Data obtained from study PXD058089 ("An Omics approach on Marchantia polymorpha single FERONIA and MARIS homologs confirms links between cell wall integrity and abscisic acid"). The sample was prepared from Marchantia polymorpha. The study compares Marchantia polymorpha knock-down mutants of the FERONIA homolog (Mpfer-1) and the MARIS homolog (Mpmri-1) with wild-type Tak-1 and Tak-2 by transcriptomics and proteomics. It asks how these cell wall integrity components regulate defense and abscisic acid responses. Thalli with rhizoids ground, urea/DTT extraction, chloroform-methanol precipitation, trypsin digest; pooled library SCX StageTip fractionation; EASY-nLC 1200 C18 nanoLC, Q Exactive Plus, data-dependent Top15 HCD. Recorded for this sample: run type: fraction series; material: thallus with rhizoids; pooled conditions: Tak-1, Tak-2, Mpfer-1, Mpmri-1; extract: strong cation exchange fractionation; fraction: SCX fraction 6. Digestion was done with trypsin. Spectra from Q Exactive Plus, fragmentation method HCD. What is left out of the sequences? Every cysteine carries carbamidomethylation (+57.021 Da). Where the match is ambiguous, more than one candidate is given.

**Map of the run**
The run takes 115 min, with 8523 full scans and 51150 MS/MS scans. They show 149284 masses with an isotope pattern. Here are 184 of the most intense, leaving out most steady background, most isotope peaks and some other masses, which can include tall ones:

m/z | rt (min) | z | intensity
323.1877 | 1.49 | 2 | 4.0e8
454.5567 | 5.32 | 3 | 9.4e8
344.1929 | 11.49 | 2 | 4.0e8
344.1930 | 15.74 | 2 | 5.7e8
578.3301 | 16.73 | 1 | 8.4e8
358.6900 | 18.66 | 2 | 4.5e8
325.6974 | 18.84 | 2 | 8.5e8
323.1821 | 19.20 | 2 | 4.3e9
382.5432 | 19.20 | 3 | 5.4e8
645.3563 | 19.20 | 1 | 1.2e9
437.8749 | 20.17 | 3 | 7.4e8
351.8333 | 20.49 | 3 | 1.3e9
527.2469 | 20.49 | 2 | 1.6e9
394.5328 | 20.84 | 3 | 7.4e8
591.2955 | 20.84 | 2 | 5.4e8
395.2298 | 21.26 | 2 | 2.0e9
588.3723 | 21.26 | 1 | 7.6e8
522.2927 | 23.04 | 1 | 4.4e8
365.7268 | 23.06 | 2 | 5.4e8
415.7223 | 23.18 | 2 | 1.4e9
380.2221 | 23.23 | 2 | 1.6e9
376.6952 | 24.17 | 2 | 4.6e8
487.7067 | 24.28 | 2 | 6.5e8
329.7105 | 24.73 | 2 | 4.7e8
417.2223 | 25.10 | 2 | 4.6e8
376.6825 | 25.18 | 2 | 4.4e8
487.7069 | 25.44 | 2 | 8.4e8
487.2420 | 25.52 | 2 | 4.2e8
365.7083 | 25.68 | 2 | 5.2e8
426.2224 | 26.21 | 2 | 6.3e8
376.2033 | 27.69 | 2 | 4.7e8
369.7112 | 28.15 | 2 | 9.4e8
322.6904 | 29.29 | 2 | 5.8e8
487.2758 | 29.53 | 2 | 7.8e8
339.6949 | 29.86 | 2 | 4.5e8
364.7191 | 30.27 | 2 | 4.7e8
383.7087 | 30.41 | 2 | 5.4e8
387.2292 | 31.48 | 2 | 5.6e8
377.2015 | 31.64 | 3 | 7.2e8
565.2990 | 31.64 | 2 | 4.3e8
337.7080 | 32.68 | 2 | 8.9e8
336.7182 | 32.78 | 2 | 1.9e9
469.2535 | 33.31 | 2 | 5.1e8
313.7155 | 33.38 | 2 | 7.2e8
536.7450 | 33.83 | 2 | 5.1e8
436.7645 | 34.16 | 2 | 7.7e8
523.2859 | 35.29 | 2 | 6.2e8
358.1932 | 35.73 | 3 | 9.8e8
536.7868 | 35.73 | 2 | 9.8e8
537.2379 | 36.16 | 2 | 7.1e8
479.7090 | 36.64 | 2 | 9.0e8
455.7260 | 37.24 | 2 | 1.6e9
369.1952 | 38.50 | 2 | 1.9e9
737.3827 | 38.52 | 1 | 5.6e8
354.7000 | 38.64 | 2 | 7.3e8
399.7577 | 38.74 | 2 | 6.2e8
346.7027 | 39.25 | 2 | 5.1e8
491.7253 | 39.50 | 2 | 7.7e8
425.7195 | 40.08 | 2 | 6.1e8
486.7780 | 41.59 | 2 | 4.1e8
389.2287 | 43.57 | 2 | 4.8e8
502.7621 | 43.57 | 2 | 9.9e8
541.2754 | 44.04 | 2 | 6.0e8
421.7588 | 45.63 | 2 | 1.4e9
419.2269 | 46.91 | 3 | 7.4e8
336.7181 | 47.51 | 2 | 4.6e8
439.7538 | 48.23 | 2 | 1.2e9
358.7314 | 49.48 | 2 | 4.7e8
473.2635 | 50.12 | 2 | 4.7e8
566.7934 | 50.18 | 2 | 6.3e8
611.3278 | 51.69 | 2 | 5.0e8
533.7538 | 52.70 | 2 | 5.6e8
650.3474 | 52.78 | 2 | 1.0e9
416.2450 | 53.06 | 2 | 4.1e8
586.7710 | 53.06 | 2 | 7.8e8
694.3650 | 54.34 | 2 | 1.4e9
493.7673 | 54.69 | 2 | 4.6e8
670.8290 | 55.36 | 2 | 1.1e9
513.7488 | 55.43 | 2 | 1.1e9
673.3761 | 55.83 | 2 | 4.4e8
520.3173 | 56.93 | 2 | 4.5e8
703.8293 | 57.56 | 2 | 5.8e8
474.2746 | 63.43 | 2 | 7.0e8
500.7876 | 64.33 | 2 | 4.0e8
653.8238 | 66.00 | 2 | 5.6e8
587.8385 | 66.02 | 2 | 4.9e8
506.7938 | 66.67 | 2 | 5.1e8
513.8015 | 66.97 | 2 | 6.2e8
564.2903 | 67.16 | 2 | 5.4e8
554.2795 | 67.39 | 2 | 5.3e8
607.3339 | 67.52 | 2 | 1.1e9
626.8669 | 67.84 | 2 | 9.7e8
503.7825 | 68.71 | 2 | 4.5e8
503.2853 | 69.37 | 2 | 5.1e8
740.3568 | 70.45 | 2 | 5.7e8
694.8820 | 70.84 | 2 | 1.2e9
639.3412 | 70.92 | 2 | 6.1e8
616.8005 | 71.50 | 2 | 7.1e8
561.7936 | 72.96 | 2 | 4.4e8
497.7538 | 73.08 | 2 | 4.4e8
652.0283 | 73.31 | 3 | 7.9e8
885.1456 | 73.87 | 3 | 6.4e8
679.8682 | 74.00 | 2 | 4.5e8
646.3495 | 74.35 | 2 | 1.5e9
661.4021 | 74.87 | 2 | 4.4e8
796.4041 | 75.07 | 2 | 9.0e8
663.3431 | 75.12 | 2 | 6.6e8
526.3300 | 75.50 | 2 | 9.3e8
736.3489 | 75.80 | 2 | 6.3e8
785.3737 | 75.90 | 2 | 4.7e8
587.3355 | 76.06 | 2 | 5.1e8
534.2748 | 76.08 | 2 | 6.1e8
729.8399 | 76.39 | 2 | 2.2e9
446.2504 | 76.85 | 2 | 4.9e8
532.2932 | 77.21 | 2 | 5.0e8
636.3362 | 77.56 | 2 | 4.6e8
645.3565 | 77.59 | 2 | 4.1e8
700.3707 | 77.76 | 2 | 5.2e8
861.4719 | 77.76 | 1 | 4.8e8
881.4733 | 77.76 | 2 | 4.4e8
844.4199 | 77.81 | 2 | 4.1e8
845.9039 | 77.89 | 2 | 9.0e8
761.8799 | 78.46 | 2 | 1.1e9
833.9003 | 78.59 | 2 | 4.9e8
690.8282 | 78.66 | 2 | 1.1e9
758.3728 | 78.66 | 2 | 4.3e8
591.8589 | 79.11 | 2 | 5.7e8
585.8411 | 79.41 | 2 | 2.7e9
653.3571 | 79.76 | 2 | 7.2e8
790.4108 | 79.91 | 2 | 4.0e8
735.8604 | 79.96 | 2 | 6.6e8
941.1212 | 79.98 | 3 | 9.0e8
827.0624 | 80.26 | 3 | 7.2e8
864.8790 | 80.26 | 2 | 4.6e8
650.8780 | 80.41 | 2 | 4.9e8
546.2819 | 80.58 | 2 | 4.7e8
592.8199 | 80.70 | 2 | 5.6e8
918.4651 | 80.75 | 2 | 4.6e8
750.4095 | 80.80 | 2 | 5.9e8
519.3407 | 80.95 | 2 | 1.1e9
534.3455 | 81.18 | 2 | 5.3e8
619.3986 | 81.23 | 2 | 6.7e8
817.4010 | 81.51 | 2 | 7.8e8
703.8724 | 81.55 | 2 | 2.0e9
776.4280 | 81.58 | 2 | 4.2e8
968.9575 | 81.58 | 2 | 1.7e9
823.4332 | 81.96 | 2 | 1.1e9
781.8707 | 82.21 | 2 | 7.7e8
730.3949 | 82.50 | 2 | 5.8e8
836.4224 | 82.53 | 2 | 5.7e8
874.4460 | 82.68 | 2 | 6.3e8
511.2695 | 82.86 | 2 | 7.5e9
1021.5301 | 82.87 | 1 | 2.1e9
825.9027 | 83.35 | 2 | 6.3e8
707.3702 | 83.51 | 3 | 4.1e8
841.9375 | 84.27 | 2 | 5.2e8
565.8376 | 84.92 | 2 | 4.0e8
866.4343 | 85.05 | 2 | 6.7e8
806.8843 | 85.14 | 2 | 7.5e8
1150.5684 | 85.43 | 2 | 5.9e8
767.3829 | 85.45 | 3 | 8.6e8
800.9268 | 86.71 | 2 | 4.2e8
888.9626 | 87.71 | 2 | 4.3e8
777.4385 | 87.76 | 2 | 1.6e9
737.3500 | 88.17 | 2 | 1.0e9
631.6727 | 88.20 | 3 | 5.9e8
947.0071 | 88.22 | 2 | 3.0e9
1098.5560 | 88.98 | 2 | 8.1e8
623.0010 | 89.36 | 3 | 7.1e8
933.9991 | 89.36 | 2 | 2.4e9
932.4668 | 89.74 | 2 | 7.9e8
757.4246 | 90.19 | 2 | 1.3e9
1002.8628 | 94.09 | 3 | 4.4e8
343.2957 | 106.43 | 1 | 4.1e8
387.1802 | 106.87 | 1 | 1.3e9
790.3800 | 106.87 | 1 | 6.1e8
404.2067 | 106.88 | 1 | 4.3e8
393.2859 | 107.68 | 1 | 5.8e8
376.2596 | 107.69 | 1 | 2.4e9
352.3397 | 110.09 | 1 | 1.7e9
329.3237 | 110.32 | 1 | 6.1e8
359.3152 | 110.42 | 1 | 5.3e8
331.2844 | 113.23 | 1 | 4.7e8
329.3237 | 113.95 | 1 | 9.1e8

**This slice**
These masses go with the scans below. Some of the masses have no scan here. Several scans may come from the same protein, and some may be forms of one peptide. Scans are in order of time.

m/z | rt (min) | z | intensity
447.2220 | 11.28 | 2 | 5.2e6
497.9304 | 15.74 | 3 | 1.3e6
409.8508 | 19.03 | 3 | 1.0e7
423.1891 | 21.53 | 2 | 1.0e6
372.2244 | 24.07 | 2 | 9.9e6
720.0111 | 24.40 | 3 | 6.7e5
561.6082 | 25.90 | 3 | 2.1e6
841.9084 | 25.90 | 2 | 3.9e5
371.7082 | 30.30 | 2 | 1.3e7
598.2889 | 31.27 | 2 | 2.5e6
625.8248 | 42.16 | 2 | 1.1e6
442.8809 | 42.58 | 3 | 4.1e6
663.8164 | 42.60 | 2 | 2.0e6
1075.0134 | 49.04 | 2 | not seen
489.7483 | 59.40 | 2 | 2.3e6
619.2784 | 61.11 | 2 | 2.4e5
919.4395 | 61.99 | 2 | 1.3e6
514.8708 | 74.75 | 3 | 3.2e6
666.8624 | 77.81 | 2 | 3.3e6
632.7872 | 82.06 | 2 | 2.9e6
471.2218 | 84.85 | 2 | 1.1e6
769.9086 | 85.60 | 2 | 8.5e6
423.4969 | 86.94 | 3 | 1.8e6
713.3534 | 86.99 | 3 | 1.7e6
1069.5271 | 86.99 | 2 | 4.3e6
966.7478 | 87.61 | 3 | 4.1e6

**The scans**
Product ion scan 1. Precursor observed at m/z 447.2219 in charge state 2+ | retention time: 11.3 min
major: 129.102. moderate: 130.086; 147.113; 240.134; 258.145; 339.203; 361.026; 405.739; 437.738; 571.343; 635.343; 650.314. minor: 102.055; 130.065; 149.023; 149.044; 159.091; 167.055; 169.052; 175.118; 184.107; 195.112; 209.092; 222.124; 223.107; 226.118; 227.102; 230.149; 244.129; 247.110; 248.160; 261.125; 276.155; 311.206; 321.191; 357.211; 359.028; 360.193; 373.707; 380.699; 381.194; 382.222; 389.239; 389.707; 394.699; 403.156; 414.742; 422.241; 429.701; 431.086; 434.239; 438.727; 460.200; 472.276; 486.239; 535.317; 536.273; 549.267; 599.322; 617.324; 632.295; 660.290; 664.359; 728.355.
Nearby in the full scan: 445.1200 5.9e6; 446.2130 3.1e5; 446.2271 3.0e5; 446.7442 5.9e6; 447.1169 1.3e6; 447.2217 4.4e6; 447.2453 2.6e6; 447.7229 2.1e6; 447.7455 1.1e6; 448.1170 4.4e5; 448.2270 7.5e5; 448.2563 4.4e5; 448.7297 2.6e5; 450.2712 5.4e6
Proposed peptide: DKTDWTK
Conf.: very strong
Marked peaks:
mz,ion
129.10,y1-H2O
130.09,y1-NH3
147.11,y1
159.09,imm. W
226.12,b2-H2O
227.10,b2-NH3
230.15,y2-H2O
244.13,b2
248.16,y2
380.70,y6-H2O^2
381.19,y6-NH3^2
389.71,y6^2
434.24,y3
460.20,b4
549.27,y4
650.31,y5
Probable second peptide in the scan: EKVM[Oxidation]IEK (2+), giving b2 258.15, y2 276.16, b3 357.21, y3 389.24, y4 536.27, y5 635.34

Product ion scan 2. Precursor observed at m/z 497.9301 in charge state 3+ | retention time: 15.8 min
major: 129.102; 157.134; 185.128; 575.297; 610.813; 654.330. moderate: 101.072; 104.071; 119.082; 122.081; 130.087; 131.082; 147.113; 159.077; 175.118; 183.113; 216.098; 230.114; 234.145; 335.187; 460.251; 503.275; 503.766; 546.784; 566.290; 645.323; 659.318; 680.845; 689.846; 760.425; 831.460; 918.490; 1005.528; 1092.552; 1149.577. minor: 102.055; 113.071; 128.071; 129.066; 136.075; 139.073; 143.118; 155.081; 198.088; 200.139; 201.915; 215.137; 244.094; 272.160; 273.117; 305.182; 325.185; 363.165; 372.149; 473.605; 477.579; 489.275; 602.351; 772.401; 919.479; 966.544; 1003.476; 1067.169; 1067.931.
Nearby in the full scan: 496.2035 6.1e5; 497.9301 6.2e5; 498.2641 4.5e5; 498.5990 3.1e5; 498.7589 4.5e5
Proposed peptide: LASAGSSSATRPTASK
Conf.: very strong
Marked peaks:
mz,ion
101.07,internal-AG-CO
129.07,internal-AG
129.10,y1-H2O
130.09,y1-NH3
131.08,internal-AS-CO
147.11,y1
157.13,a2
159.08,internal-AS
185.13,b2
198.09,internal-SAG-H2O
216.10,internal-SAG
230.11,internal-ASA
234.15,y2
272.16,b3
305.18,y3
325.19,b4-H2O
503.28,y5
546.78,y11^2
566.29,y12-H2O^2
575.30,y12^2
610.81,y13^2
645.32,y14-H2O^2
654.33,y14^2
680.85,y15-H2O^2
689.85,y15^2
760.43,y7
831.46,y8
918.49,y9
1005.53,y10
1092.55,y11
1149.58,y12

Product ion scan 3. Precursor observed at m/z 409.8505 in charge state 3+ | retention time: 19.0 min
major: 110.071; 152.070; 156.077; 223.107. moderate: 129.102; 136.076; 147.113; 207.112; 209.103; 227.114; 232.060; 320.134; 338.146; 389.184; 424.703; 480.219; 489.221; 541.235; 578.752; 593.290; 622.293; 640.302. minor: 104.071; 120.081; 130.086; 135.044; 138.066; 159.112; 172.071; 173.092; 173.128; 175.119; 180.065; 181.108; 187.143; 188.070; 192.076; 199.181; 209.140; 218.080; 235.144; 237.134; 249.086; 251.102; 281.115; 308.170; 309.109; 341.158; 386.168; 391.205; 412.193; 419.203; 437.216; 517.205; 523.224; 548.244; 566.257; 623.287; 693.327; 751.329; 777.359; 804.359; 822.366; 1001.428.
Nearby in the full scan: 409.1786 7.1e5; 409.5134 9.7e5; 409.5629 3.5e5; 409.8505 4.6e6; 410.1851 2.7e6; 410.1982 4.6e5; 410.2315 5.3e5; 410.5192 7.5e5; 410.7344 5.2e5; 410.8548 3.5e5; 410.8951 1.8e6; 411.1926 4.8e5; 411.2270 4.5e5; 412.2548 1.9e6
Proposed peptide: not identified

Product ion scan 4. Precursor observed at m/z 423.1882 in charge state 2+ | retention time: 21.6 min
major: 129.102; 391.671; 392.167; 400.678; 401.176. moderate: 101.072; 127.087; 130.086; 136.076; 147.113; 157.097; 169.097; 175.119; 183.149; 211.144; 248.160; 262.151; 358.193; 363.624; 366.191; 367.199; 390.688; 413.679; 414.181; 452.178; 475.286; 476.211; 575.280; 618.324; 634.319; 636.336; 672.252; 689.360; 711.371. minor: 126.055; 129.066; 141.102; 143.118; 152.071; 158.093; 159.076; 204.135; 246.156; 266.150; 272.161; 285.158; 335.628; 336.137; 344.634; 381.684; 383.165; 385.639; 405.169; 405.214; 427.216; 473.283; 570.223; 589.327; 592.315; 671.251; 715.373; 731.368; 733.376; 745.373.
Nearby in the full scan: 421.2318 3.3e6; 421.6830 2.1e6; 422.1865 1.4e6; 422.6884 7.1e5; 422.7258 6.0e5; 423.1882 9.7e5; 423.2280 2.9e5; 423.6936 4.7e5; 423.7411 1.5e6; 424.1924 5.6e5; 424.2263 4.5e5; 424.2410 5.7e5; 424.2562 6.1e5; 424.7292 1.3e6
Proposed peptide: unassigned

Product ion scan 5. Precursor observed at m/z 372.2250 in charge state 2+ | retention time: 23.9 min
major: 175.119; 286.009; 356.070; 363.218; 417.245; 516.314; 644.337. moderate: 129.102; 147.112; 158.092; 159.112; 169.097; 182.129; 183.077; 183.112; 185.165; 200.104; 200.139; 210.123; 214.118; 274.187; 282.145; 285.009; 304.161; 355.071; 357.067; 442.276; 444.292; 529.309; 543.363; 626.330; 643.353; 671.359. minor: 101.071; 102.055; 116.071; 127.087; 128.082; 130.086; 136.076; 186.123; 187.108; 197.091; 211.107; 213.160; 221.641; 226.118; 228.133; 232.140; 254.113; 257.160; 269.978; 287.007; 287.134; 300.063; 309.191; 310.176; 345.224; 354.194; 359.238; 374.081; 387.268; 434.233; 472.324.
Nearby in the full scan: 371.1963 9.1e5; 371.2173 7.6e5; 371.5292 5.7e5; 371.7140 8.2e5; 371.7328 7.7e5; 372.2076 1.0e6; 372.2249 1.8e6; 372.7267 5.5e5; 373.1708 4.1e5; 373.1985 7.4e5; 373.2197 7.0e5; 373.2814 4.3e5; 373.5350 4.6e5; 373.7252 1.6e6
Proposed peptide: no reliable match

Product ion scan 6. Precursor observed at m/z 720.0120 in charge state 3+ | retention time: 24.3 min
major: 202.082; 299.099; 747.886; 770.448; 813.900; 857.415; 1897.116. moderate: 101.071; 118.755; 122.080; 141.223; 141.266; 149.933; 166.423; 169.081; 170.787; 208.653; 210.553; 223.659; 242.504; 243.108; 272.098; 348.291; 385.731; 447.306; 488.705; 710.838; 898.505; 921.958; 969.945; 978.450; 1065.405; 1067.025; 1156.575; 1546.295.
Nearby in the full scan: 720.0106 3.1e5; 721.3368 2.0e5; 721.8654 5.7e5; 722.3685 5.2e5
Proposed peptide: SNNQSDQQVEEQPSRPVSK via the M+1 peak
Conf.: strong
Marked peaks:
mz,ion
101.07,imm. Q
202.08,b2
243.11,internal-NQ
299.10,b3-NH3
385.73,y7^2
747.89,y13-NH3^2
770.45,y7
813.90,y14^2
857.42,y15^2
898.51,y8
969.95,y17-NH3^2
978.45,y17^2
1156.58,y10

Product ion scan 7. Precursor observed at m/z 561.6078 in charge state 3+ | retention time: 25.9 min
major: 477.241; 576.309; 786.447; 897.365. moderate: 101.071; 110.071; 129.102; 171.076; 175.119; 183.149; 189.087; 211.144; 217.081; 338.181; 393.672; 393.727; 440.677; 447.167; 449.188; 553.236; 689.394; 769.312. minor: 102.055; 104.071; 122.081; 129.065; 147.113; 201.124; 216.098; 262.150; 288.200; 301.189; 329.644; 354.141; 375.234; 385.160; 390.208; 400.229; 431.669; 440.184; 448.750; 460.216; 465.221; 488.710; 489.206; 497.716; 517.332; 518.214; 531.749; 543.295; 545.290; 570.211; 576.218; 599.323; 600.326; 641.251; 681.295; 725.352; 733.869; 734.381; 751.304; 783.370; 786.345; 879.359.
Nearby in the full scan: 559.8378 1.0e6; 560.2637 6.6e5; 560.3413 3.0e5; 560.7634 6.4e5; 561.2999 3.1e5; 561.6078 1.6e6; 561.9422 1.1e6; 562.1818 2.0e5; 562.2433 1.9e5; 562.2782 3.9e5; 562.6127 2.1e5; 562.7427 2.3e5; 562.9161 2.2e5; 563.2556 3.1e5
Proposed peptide: TDSEHAQQPLVSQSR
Conf.: very strong
Marked peaks:
mz,ion
101.07,imm. Q
102.06,imm. E
110.07,imm. H
175.12,y1
183.15,internal-PL-CO
189.09,a2
211.14,internal-PL
216.10,internal-SQ
217.08,b2
262.15,y2
354.14,internal-SEH
385.16,b7^2
390.21,y3
393.73,y7^2
440.18,b8-H2O^2
440.68,b8-NH3^2
448.75,y8-H2O^2
449.19,b8^2
460.22,y4-NH3
465.22,internal-HAQQ
477.24,y4
488.71,b9-H2O^2
489.21,b9-NH3^2
497.72,b9^2
570.21,b5
576.31,y5
641.25,b6
689.39,y6
725.35,y13-NH3^2
733.87,y13^2
751.30,b7-H2O
769.31,b7
786.45,y7
879.36,b8-H2O
897.37,b8

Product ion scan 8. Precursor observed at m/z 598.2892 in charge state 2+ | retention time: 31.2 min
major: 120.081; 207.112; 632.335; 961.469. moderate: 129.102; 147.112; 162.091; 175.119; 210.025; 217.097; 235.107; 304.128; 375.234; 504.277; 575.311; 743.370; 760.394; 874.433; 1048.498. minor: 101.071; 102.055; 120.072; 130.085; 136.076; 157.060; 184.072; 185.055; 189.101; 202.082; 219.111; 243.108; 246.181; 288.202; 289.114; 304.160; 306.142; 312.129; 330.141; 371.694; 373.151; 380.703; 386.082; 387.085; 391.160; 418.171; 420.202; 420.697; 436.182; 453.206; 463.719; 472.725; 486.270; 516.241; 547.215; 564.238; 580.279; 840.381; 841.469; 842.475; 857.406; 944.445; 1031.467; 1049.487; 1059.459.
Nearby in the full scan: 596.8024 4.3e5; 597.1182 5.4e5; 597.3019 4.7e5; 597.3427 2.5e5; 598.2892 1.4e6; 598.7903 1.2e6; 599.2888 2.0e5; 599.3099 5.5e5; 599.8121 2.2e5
Proposed peptide: FSSNQGAESIR
Conf.: very strong
Marked peaks:
mz,ion
101.07,imm. Q
102.06,imm. E
120.08,imm. F
175.12,y1
184.07,internal-SN-H2O
202.08,internal-SN
207.11,a2
217.10,b2-H2O
235.11,b2
243.11,internal-NQ
288.20,y2
289.11,internal-SSN
304.13,b3-H2O
312.13,internal-SNQ-H2O
330.14,internal-SNQ
371.69,y7-H2O^2
375.23,y3
380.70,y7^2
418.17,b4-H2O
436.18,b4
472.73,y9-NH3^2
486.27,y4-H2O
504.28,y4
516.24,y10-NH3^2
547.22,b5-NH3
564.24,b5
575.31,y5
632.34,y6
743.37,y7-NH3
760.39,y7
857.41,y8-NH3
874.43,y8
944.45,y9-NH3
961.47,y9
1031.47,y10-NH3
1048.50,y10

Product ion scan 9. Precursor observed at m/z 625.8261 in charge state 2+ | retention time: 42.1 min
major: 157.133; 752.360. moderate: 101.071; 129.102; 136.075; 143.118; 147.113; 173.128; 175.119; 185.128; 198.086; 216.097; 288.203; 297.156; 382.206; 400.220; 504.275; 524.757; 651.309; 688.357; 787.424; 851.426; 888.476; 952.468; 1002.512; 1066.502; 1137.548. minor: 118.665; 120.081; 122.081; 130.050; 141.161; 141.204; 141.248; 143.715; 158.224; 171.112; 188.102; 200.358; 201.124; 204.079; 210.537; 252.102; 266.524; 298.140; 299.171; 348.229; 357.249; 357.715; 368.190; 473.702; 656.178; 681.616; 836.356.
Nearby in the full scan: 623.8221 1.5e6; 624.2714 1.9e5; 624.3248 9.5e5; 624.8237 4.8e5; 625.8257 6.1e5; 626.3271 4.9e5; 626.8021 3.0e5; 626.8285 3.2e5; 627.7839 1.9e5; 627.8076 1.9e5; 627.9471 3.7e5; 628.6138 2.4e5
Proposed peptide: LANTVTM[Oxidation]SELR
Conf.: very strong
Marked peaks:
mz,ion
157.13,a2
173.13,internal-TV-CO
175.12,y1
185.13,b2
188.10,internal-NT-CO
198.09,internal-NT-H2O
201.12,internal-TV
216.10,internal-NT
288.20,y2
299.17,b3
382.21,b4-H2O
400.22,b4
504.28,y4
524.76,y9-H2O^2
651.31,y5
688.36,y6-CH4SO
752.36,y6
787.42,y7-CH4SO
851.43,y7
888.48,y8-CH4SO
952.47,y8
1002.51,y9-CH4SO
1066.50,y9
1137.55,y10

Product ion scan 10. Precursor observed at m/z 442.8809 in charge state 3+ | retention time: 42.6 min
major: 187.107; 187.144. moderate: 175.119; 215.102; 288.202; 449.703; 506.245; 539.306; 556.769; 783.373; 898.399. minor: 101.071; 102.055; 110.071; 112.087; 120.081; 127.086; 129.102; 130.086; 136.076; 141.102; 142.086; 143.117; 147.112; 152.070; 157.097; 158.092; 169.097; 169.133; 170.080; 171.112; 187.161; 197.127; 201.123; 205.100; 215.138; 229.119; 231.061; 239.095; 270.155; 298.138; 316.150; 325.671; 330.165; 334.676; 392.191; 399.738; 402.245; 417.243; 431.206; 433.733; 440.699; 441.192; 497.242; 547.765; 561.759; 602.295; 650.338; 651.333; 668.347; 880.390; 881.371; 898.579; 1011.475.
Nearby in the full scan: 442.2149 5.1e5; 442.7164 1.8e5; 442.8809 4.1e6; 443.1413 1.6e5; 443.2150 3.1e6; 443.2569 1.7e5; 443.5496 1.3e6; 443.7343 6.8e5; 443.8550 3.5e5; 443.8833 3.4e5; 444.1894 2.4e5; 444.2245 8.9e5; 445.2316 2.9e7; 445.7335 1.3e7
Proposed peptide: DVTLDDEHNLR
Conf.: very strong
Marked peaks:
mz,ion
102.06,imm. E
110.07,imm. H
112.09,imm. R-NH3
158.09,y1-NH3
175.12,y1
187.11,a2
187.14,internal-TL-CO
197.13,internal-TL-H2O
201.12,internal-VT
215.10,b2
215.14,internal-TL
229.12,internal-LD
231.06,internal-DD
270.16,y4^2
288.20,y2
298.14,b3-H2O
316.15,b3
325.67,y5-H2O^2
330.17,internal-TLD
334.68,y5^2
392.19,y6^2
402.25,y3
440.70,y7-H2O^2
441.19,y7-NH3^2
449.70,y7^2
497.24,y8-H2O^2
506.25,y8^2
539.31,y4
547.77,y9-H2O^2
556.77,y9^2
650.34,y5-H2O
668.35,y5
783.37,y6
880.39,y7-H2O
881.37,y7-NH3
898.40,y7
1011.48,y8

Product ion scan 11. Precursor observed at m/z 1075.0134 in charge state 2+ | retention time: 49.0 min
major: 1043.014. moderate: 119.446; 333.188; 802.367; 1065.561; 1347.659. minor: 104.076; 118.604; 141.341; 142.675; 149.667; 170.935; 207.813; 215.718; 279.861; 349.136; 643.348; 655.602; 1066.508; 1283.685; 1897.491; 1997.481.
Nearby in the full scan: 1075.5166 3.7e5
Proposed peptide: LANTVTM[Oxidation]SELRDPQEDSAR
Conf.: weak
Marked peaks:
mz,ion
333.19,y3
802.37,y7
1043.01,precursor-CH4SO^2
1066.51,precursor-NH3^2
1347.66,b12

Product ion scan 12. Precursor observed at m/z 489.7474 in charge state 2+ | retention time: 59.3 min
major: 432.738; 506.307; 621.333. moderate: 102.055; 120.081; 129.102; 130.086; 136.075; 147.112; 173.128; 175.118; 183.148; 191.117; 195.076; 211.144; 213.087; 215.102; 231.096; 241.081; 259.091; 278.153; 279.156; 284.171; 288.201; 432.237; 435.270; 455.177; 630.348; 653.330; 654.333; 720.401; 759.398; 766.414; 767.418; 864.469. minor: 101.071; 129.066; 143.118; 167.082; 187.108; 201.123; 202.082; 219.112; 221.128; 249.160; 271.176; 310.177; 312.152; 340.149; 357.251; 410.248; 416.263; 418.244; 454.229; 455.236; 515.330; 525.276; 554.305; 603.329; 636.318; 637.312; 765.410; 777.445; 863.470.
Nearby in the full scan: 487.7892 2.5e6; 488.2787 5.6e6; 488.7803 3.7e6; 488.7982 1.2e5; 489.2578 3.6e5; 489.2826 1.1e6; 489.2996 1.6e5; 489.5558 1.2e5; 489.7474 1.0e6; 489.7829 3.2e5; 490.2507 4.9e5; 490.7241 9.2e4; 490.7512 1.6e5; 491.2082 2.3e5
Proposed peptide: EEVDAFIR
Conf.: very strong
Marked peaks:
mz,ion
102.06,a1
120.08,imm. F
175.12,y1
231.10,a2
241.08,b2-H2O
259.09,b2
271.18,y2-NH3
288.20,y2
340.15,b3-H2O
418.24,y3-NH3
435.27,y3
455.18,b4-H2O
506.31,y4
621.33,y5
720.40,y6

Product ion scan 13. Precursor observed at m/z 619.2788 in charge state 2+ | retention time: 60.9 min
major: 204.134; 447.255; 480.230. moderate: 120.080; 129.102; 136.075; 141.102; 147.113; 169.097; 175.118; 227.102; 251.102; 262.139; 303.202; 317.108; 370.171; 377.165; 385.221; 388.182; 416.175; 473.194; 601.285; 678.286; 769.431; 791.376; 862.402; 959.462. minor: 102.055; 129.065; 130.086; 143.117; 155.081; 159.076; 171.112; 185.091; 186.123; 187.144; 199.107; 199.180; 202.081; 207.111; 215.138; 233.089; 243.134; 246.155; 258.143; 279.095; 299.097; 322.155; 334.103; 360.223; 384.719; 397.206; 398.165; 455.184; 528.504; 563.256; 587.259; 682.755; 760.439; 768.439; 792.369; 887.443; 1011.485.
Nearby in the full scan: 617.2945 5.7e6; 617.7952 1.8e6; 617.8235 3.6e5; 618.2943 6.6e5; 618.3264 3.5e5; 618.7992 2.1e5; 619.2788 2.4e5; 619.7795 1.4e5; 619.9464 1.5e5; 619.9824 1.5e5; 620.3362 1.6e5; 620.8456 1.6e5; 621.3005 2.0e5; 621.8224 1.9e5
Proposed peptide: YDPALDCLDR
Conf.: very strong
Marked peaks:
mz,ion
136.08,imm. Y
175.12,y1
251.10,a2
279.10,b2
385.22,y3-H2O
397.21,internal-DPAL
480.23,y8^2
563.26,y4
678.29,y5
791.38,y6
862.40,y7
959.46,y8

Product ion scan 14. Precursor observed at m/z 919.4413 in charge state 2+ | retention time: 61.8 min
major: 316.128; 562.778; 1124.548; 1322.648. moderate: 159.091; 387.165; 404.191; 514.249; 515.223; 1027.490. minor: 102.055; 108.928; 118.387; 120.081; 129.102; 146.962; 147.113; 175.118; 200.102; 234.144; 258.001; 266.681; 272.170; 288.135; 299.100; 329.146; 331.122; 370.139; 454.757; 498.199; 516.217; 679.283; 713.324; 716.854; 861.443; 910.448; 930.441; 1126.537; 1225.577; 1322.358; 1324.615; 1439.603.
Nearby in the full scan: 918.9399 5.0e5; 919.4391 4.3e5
Proposed peptide: WEAQPTPPPSSNCIPR via the M+1 peak
Conf.: very strong
Marked peaks:
mz,ion
102.06,imm. E
159.09,imm. W
175.12,y1
200.10,internal-AQ
272.17,y2
288.14,a2
316.13,b2
329.15,internal-EAQ
387.17,b3
498.20,b4-NH3
514.25,y9^2
515.22,b4
562.78,y10^2
713.32,b6
716.85,y13-H2O^2
930.44,y8
1027.49,y9
1124.55,y10
1322.65,y12

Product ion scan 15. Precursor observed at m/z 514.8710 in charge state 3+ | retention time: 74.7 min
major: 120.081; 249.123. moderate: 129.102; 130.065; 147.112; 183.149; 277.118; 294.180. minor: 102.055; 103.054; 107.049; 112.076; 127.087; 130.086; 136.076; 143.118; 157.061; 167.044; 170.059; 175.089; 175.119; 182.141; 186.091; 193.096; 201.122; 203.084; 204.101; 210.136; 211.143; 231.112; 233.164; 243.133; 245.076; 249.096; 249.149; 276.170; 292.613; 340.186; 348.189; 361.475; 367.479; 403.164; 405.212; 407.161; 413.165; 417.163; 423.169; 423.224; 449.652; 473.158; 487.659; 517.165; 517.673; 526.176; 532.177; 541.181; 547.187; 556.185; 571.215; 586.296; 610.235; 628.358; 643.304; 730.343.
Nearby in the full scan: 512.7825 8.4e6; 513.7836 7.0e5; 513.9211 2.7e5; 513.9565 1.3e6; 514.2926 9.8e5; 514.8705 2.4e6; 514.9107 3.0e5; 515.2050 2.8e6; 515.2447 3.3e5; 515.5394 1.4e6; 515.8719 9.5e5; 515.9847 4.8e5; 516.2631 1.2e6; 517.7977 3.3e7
Proposed peptide: unidentified

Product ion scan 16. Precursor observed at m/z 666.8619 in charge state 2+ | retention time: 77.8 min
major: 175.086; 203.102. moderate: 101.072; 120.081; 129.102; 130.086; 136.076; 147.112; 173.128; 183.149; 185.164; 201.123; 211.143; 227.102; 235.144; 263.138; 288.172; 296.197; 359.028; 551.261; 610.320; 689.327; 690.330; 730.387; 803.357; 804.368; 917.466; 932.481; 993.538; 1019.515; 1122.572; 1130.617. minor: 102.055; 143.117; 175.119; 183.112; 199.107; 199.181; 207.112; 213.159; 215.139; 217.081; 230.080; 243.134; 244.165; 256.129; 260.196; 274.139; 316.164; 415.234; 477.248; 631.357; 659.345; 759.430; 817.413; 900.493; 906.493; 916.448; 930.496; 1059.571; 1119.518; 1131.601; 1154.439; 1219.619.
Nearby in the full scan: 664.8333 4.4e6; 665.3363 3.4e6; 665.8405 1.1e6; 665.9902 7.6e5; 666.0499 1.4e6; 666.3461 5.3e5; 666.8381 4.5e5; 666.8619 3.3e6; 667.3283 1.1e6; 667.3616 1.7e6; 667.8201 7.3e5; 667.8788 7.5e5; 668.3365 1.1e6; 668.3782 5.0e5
Proposed peptide: LSLSPPHVIDAPS
Conf.: moderate
Also possible: LPESFGNLSQLK (very weak)
More than one peptide fits the precursor and some of the fragments.
Marked peaks, taking the likeliest candidate:
mz,ion
173.13,a2
183.11,b2-H2O
201.12,b2
203.10,y2
256.13,y3-H2O
274.14,y3
296.20,b3-H2O
610.32,y12^2
659.35,internal-PPHVID
817.41,y8-H2O
932.48,y9
1019.52,y10
1059.57,b10
1130.62,b11
1219.62,y12

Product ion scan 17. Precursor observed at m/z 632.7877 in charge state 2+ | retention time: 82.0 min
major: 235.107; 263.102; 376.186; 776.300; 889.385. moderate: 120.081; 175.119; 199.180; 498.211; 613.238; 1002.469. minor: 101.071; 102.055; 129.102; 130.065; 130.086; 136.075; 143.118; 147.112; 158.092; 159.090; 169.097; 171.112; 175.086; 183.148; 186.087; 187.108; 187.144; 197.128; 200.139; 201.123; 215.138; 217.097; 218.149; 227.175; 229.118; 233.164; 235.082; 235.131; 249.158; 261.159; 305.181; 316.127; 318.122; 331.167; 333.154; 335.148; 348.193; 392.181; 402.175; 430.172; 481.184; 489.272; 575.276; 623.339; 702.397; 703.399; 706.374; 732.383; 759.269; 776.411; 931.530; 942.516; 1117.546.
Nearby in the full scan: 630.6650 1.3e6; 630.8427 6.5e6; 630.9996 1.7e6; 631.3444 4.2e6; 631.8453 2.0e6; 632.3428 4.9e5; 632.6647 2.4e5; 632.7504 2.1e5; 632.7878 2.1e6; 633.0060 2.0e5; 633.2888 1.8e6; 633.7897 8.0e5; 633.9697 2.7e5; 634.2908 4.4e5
Proposed peptide: DFLIYDYCR
Conf.: very strong
Marked peaks:
mz,ion
120.08,imm. F
136.08,imm. Y
158.09,y1-NH3
175.12,y1
199.18,internal-LI-CO
227.18,internal-LI
233.16,internal-FL-CO
235.11,a2
261.16,internal-FL
263.10,b2
318.12,y2-NH3
335.15,y2
348.19,a3
376.19,b3
392.18,internal-IYD
481.18,y3-NH3
489.27,b4
498.21,y3
575.28,y8^2
613.24,y4
759.27,y5-NH3
776.30,y5
889.39,y6
1002.47,y7

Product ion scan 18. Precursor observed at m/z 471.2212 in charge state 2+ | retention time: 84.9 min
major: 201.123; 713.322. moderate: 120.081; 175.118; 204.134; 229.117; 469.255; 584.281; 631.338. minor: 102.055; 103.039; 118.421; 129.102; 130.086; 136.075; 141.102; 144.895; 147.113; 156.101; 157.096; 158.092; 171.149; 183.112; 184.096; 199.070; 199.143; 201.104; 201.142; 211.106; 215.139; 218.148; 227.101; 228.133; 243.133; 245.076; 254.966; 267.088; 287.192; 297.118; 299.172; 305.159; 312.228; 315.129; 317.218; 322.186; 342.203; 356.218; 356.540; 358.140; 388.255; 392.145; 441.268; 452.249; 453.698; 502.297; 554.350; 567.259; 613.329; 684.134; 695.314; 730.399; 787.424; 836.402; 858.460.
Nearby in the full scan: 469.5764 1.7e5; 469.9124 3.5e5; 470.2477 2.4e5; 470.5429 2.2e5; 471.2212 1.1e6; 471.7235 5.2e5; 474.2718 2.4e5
Proposed peptide: DLEDFFR
Conf.: very strong
Marked peaks:
mz,ion
102.06,imm. E
120.08,imm. F
158.09,y1-NH3
175.12,y1
201.12,a2
211.11,b2-H2O
215.14,internal-LE-CO
229.12,b2
243.13,internal-LE
245.08,internal-ED
305.16,y2-NH3
322.19,y2
392.15,internal-EDF
469.26,y3
567.26,y4-NH3
584.28,y4
695.31,y5-H2O
713.32,y5
Probable second peptide in the scan: VVLELAGVENALGK (3+), giving y1 147.11, b2 199.14, y2 204.13, b3 312.23, y3 317.22, y4 388.26, b4 441.27, y5 502.30, b5 554.35, y6 631.34, y8 787.42, y9 858.46

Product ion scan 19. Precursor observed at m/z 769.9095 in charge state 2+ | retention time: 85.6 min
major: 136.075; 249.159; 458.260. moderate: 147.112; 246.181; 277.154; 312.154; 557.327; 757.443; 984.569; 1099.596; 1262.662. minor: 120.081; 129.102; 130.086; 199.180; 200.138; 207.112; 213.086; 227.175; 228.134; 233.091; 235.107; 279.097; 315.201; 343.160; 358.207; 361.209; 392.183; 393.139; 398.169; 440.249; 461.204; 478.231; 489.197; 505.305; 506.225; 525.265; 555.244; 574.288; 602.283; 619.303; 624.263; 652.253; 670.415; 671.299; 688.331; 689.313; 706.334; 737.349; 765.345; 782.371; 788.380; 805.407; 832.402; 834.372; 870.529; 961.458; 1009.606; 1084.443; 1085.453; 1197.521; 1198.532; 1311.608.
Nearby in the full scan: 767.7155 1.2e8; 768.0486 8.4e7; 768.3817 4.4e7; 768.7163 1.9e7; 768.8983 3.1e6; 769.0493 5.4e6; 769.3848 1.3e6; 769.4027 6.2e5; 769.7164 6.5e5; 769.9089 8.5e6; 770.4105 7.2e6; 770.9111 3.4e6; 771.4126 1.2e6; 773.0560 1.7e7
Proposed peptide: YLYDNLSLVPDVK
Conf.: very strong
Marked peaks:
mz,ion
129.10,y1-H2O
130.09,y1-NH3
136.08,imm. Y
147.11,y1
200.14,internal-NL-CO
213.09,internal-PD
228.13,internal-NL
246.18,y2
249.16,a2
277.15,b2
279.10,internal-YD
312.15,internal-VPD
343.16,internal-DNL
361.21,y3
392.18,internal-LYD
393.14,internal-YDN
440.25,y4-H2O
458.26,y4
506.23,internal-LYDN
555.24,b4
557.33,y5
670.42,y6
757.44,y7
765.35,b6-NH3
782.37,b6
870.53,y8
984.57,y9
1099.60,y10
1262.66,y11

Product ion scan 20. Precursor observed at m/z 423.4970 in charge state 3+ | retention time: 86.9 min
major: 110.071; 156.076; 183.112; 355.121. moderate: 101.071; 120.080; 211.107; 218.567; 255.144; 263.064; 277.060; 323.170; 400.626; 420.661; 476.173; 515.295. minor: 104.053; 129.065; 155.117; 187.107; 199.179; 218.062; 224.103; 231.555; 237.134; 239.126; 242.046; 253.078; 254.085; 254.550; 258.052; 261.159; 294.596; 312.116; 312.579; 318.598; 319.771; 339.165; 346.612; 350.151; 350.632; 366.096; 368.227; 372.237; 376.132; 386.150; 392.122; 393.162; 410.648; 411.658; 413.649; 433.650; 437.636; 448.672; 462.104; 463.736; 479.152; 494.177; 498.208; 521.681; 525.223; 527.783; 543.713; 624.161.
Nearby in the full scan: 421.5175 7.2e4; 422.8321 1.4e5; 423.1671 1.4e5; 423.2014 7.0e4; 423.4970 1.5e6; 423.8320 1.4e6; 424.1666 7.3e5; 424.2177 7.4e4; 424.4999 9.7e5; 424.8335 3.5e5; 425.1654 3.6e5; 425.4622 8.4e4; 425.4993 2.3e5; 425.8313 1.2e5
Proposed peptide: none found

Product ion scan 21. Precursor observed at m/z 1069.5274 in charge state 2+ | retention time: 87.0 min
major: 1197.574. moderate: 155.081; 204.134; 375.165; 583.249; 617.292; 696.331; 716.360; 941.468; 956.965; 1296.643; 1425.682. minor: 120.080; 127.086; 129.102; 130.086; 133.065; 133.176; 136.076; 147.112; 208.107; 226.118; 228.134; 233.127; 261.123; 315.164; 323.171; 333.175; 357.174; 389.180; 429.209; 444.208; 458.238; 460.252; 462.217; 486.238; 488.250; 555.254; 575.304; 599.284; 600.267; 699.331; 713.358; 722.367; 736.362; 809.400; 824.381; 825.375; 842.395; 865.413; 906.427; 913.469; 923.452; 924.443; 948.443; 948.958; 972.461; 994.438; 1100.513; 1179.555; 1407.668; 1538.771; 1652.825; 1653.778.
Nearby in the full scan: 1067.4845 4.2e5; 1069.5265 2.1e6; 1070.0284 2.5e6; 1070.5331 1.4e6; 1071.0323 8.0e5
Proposed peptide: GPAPYNLEVPQYSFLEEGK
Conf.: very strong
Marked peaks:
mz,ion
120.08,imm. F
127.09,a2
129.10,y1-H2O
130.09,y1-NH3
136.08,imm. Y
147.11,y1
155.08,b2
204.13,y2
208.11,b3-H2O
226.12,b3
228.13,internal-NL
233.13,internal-PY-CO
261.12,internal-PY
315.16,y3-H2O
323.17,b4
333.18,y3
357.17,internal-NLE
375.17,internal-PYN
389.18,internal-PQY
429.21,internal-PAPY
444.21,y4-H2O
458.24,a5
462.22,y4
486.24,b5
488.25,internal-PYNL
575.30,y5
583.25,b6-NH3
599.28,y10^2
617.29,internal-PYNLE
696.33,b7-NH3
713.36,b7
716.36,internal-PYNLEV
722.37,y6
736.36,internal-PQYSFL
809.40,y7
824.38,b8-H2O
825.38,b8-NH3
842.40,b8
913.47,a9
923.45,b9-H2O
924.44,b9-NH3
941.47,b9
948.44,y16-NH3^2
956.97,y16^2
972.46,y8
1100.51,y9
1179.56,y10-H2O
1197.57,y10
1296.64,y11
1407.67,y12-H2O
1425.68,y12
1538.77,y13
1652.83,y14

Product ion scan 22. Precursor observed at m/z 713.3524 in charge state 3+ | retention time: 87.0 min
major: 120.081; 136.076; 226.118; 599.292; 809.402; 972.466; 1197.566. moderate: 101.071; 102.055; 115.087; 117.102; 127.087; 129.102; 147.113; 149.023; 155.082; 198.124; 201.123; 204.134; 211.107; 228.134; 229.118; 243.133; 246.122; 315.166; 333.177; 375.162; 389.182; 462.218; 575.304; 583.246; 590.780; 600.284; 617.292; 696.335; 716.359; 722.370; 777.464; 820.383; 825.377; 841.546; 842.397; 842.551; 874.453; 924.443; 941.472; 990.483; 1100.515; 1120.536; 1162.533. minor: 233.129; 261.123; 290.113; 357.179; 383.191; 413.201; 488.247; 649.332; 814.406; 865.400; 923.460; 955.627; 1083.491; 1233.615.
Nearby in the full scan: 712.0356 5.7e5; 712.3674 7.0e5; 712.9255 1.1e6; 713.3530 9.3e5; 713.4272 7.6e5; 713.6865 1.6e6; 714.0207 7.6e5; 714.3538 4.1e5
Same neutral mass as scan 21, in a different charge state and at about the same time. Shared peaks include that scan's y4, y5, y6, y7, y8, y9, y10 and y10^2.
Proposed peptide: GPAPYNLEVPQYSFLEEGK
Conf.: very strong
Marked peaks:
mz,ion
101.07,imm. Q
102.06,imm. E
120.08,imm. F
127.09,a2
129.10,y1-H2O
136.08,imm. Y
147.11,y1
155.08,b2
198.12,a3
201.12,internal-EV-CO
204.13,y2
211.11,internal-EV-H2O
226.12,b3
228.13,internal-NL
229.12,internal-EV
233.13,internal-PY-CO
243.13,internal-LE
261.12,internal-PY
315.17,y3-H2O
333.18,y3
357.18,internal-NLE
389.18,internal-PQY
462.22,y4
488.25,internal-PYNL
575.30,y5
583.25,b6-NH3
590.78,y10-NH3^2
599.29,y10^2
617.29,internal-PYNLE
696.34,b7-NH3
716.36,internal-PYNLEV
722.37,y6
809.40,y7
814.41,a8
825.38,b8-NH3
842.40,b8
923.46,b9-H2O
924.44,b9-NH3
941.47,b9
972.47,y8
1083.49,y9-NH3
1100.52,y9
1197.57,y10

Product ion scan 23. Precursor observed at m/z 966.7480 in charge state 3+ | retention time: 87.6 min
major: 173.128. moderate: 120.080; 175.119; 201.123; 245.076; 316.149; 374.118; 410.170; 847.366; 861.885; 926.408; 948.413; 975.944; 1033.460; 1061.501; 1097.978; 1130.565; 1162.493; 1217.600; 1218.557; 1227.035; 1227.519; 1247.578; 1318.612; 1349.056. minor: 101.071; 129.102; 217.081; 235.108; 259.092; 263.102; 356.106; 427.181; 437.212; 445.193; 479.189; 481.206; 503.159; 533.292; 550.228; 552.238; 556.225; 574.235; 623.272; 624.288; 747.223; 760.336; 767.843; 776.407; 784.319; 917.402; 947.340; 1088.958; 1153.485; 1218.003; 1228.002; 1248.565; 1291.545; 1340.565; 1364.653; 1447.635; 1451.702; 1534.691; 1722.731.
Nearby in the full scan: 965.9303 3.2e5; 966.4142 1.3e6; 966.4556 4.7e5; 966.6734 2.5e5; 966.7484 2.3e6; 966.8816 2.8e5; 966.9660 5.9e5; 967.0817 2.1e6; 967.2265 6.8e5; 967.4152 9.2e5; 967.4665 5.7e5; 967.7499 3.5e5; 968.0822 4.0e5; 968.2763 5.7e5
Proposed peptide: TVDEEEEDVESTSEAWLTSHADFDR via the M+1 peak
Conf.: very strong
Marked peaks:
mz,ion
120.08,imm. F
173.13,a2
175.12,y1
201.12,b2
217.08,internal-ES
235.11,internal-DF-CO
245.08,internal-DE
259.09,internal-EE
263.10,internal-DF
316.15,b3
356.11,internal-DEE-H2O
374.12,internal-DEE
427.18,b4-H2O
437.21,y3
445.19,b4
503.16,internal-DEEE
552.24,y4
556.23,b5-H2O
574.24,b5
623.27,y5
624.29,y10^2
760.34,y6
767.84,y13^2
847.37,y7
861.89,y15^2
917.40,y16-H2O^2
926.41,y16^2
947.34,b8
948.41,y8
975.94,y17^2
1033.46,y18^2
1061.50,y9
1088.96,y19-H2O^2
1097.98,y19^2
1153.49,y20-H2O^2
1162.49,y20^2
1218.00,y21-H2O^2
1227.04,y21^2
1247.58,y10
1291.55,y22^2
1318.61,y11
1349.06,y23^2
1447.64,y12
1534.69,y13

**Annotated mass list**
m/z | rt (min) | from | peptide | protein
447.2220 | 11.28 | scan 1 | DKTDWTK | xyloglucan:xyloglucosyl transferase (A0A176W6G8)
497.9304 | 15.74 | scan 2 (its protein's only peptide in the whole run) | LASAGSSSATRPTASK | Uncharacterized protein (A0A176W6P3) (rests on one peptide)
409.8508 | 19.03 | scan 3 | unassigned | -
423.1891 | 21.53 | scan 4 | unassigned | -
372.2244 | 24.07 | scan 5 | unassigned | -
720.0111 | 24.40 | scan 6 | SNNQSDQQVEEQPSRPVSK via the M+1 peak | RNA polymerase II subunit 5-mediating protein homolog (A0AAF6BX38)
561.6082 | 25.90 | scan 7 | TDSEHAQQPLVSQSR | RNA polymerase II subunit 5-mediating protein homolog (A0AAF6BX38)
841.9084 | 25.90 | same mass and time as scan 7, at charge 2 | TDSEHAQQPLVSQSR | RNA polymerase II subunit 5-mediating protein homolog (A0AAF6BX38)
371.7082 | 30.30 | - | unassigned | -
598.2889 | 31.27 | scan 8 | FSSNQGAESIR | RNA polymerase II subunit 5-mediating protein homolog (A0AAF6BX38)
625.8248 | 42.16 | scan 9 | LANTVTM[Oxidation]SELR | quinol--cytochrome-c reductase (A0A176WGF2)
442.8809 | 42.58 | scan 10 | DVTLDDEHNLR | Alpha/beta hydrolase fold-3 domain-containing protein (A0A176WMT4)
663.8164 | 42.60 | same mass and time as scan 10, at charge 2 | DVTLDDEHNLR | Alpha/beta hydrolase fold-3 domain-containing protein (A0A176WMT4)
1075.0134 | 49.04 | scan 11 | LANTVTM[Oxidation]SELRDPQEDSAR (uncertain) | quinol--cytochrome-c reductase (A0A176WGF2), if the peptide is right
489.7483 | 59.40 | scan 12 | EEVDAFIR | cysteine desulfurase (A0AAF6BLM7)
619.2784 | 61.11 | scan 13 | YDPALDCLDR | COP9 signalosome complex subunit 6 (A0A176W4C4)
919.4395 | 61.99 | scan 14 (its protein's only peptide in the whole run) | WEAQPTPPPSSNCIPR via the M+1 peak | Nitrile-specifier protein 5 (A0A176W8R0) (rests on one peptide)
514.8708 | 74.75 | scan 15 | unassigned | -
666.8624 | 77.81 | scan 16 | LSLSPPHVIDAPS (uncertain) | Alpha/beta hydrolase fold-3 domain-containing protein (A0A176WMT4), if the peptide is right
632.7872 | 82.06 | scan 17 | DFLIYDYCR | xyloglucan:xyloglucosyl transferase (A0A176W6G8)
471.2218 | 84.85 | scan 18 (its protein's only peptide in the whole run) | DLEDFFR | 5'-deoxynucleotidase (A0AAF6BMT5) (rests on one peptide)
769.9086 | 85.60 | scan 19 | YLYDNLSLVPDVK | cysteine desulfurase (A0AAF6BLM7)
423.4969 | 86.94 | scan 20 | unassigned | -
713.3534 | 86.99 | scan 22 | GPAPYNLEVPQYSFLEEGK | quinol--cytochrome-c reductase (A0A176WGF2)
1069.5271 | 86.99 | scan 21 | GPAPYNLEVPQYSFLEEGK | quinol--cytochrome-c reductase (A0A176WGF2)
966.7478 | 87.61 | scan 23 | TVDEEEEDVESTSEAWLTSHADFDR via the M+1 peak | Alpha/beta hydrolase fold-3 domain-containing protein (A0A176WMT4)

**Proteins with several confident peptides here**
- Scans 1 and 17: 2 peptides of xyloglucan:xyloglucosyl transferase (AXG93_2175s1680, A0A176W6G8). These scans cover residues 490-496 and 557-565 of its 617 residues.
- Scans 6, 7 and 8: 3 peptides of RNA polymerase II subunit 5-mediating protein homolog (Mp_7g07450, A0AAF6BX38). These scans cover residues 313-323, 359-373 and 499-517 of its 527 residues.
- Scans 9, 21 and 22: 2 peptides of quinol--cytochrome-c reductase (AXG93_3384s1450, A0A176WGF2). These scans cover residues 212-222 and 278-296 of its 300 residues. Scan 11 may belong here too.
- Scans 10 and 23: 2 peptides of Alpha/beta hydrolase fold-3 domain-containing protein (AXG93_2139s1090, A0A176WMT4). These scans cover residues 178-188 and 300-324 of its 505 residues. Scan 16 may belong here too.
- Scans 12 and 19: 2 peptides of cysteine desulfurase (Mp_5g23930, A0AAF6BLM7). These scans cover residues 403-415 and 487-494 of its 507 residues.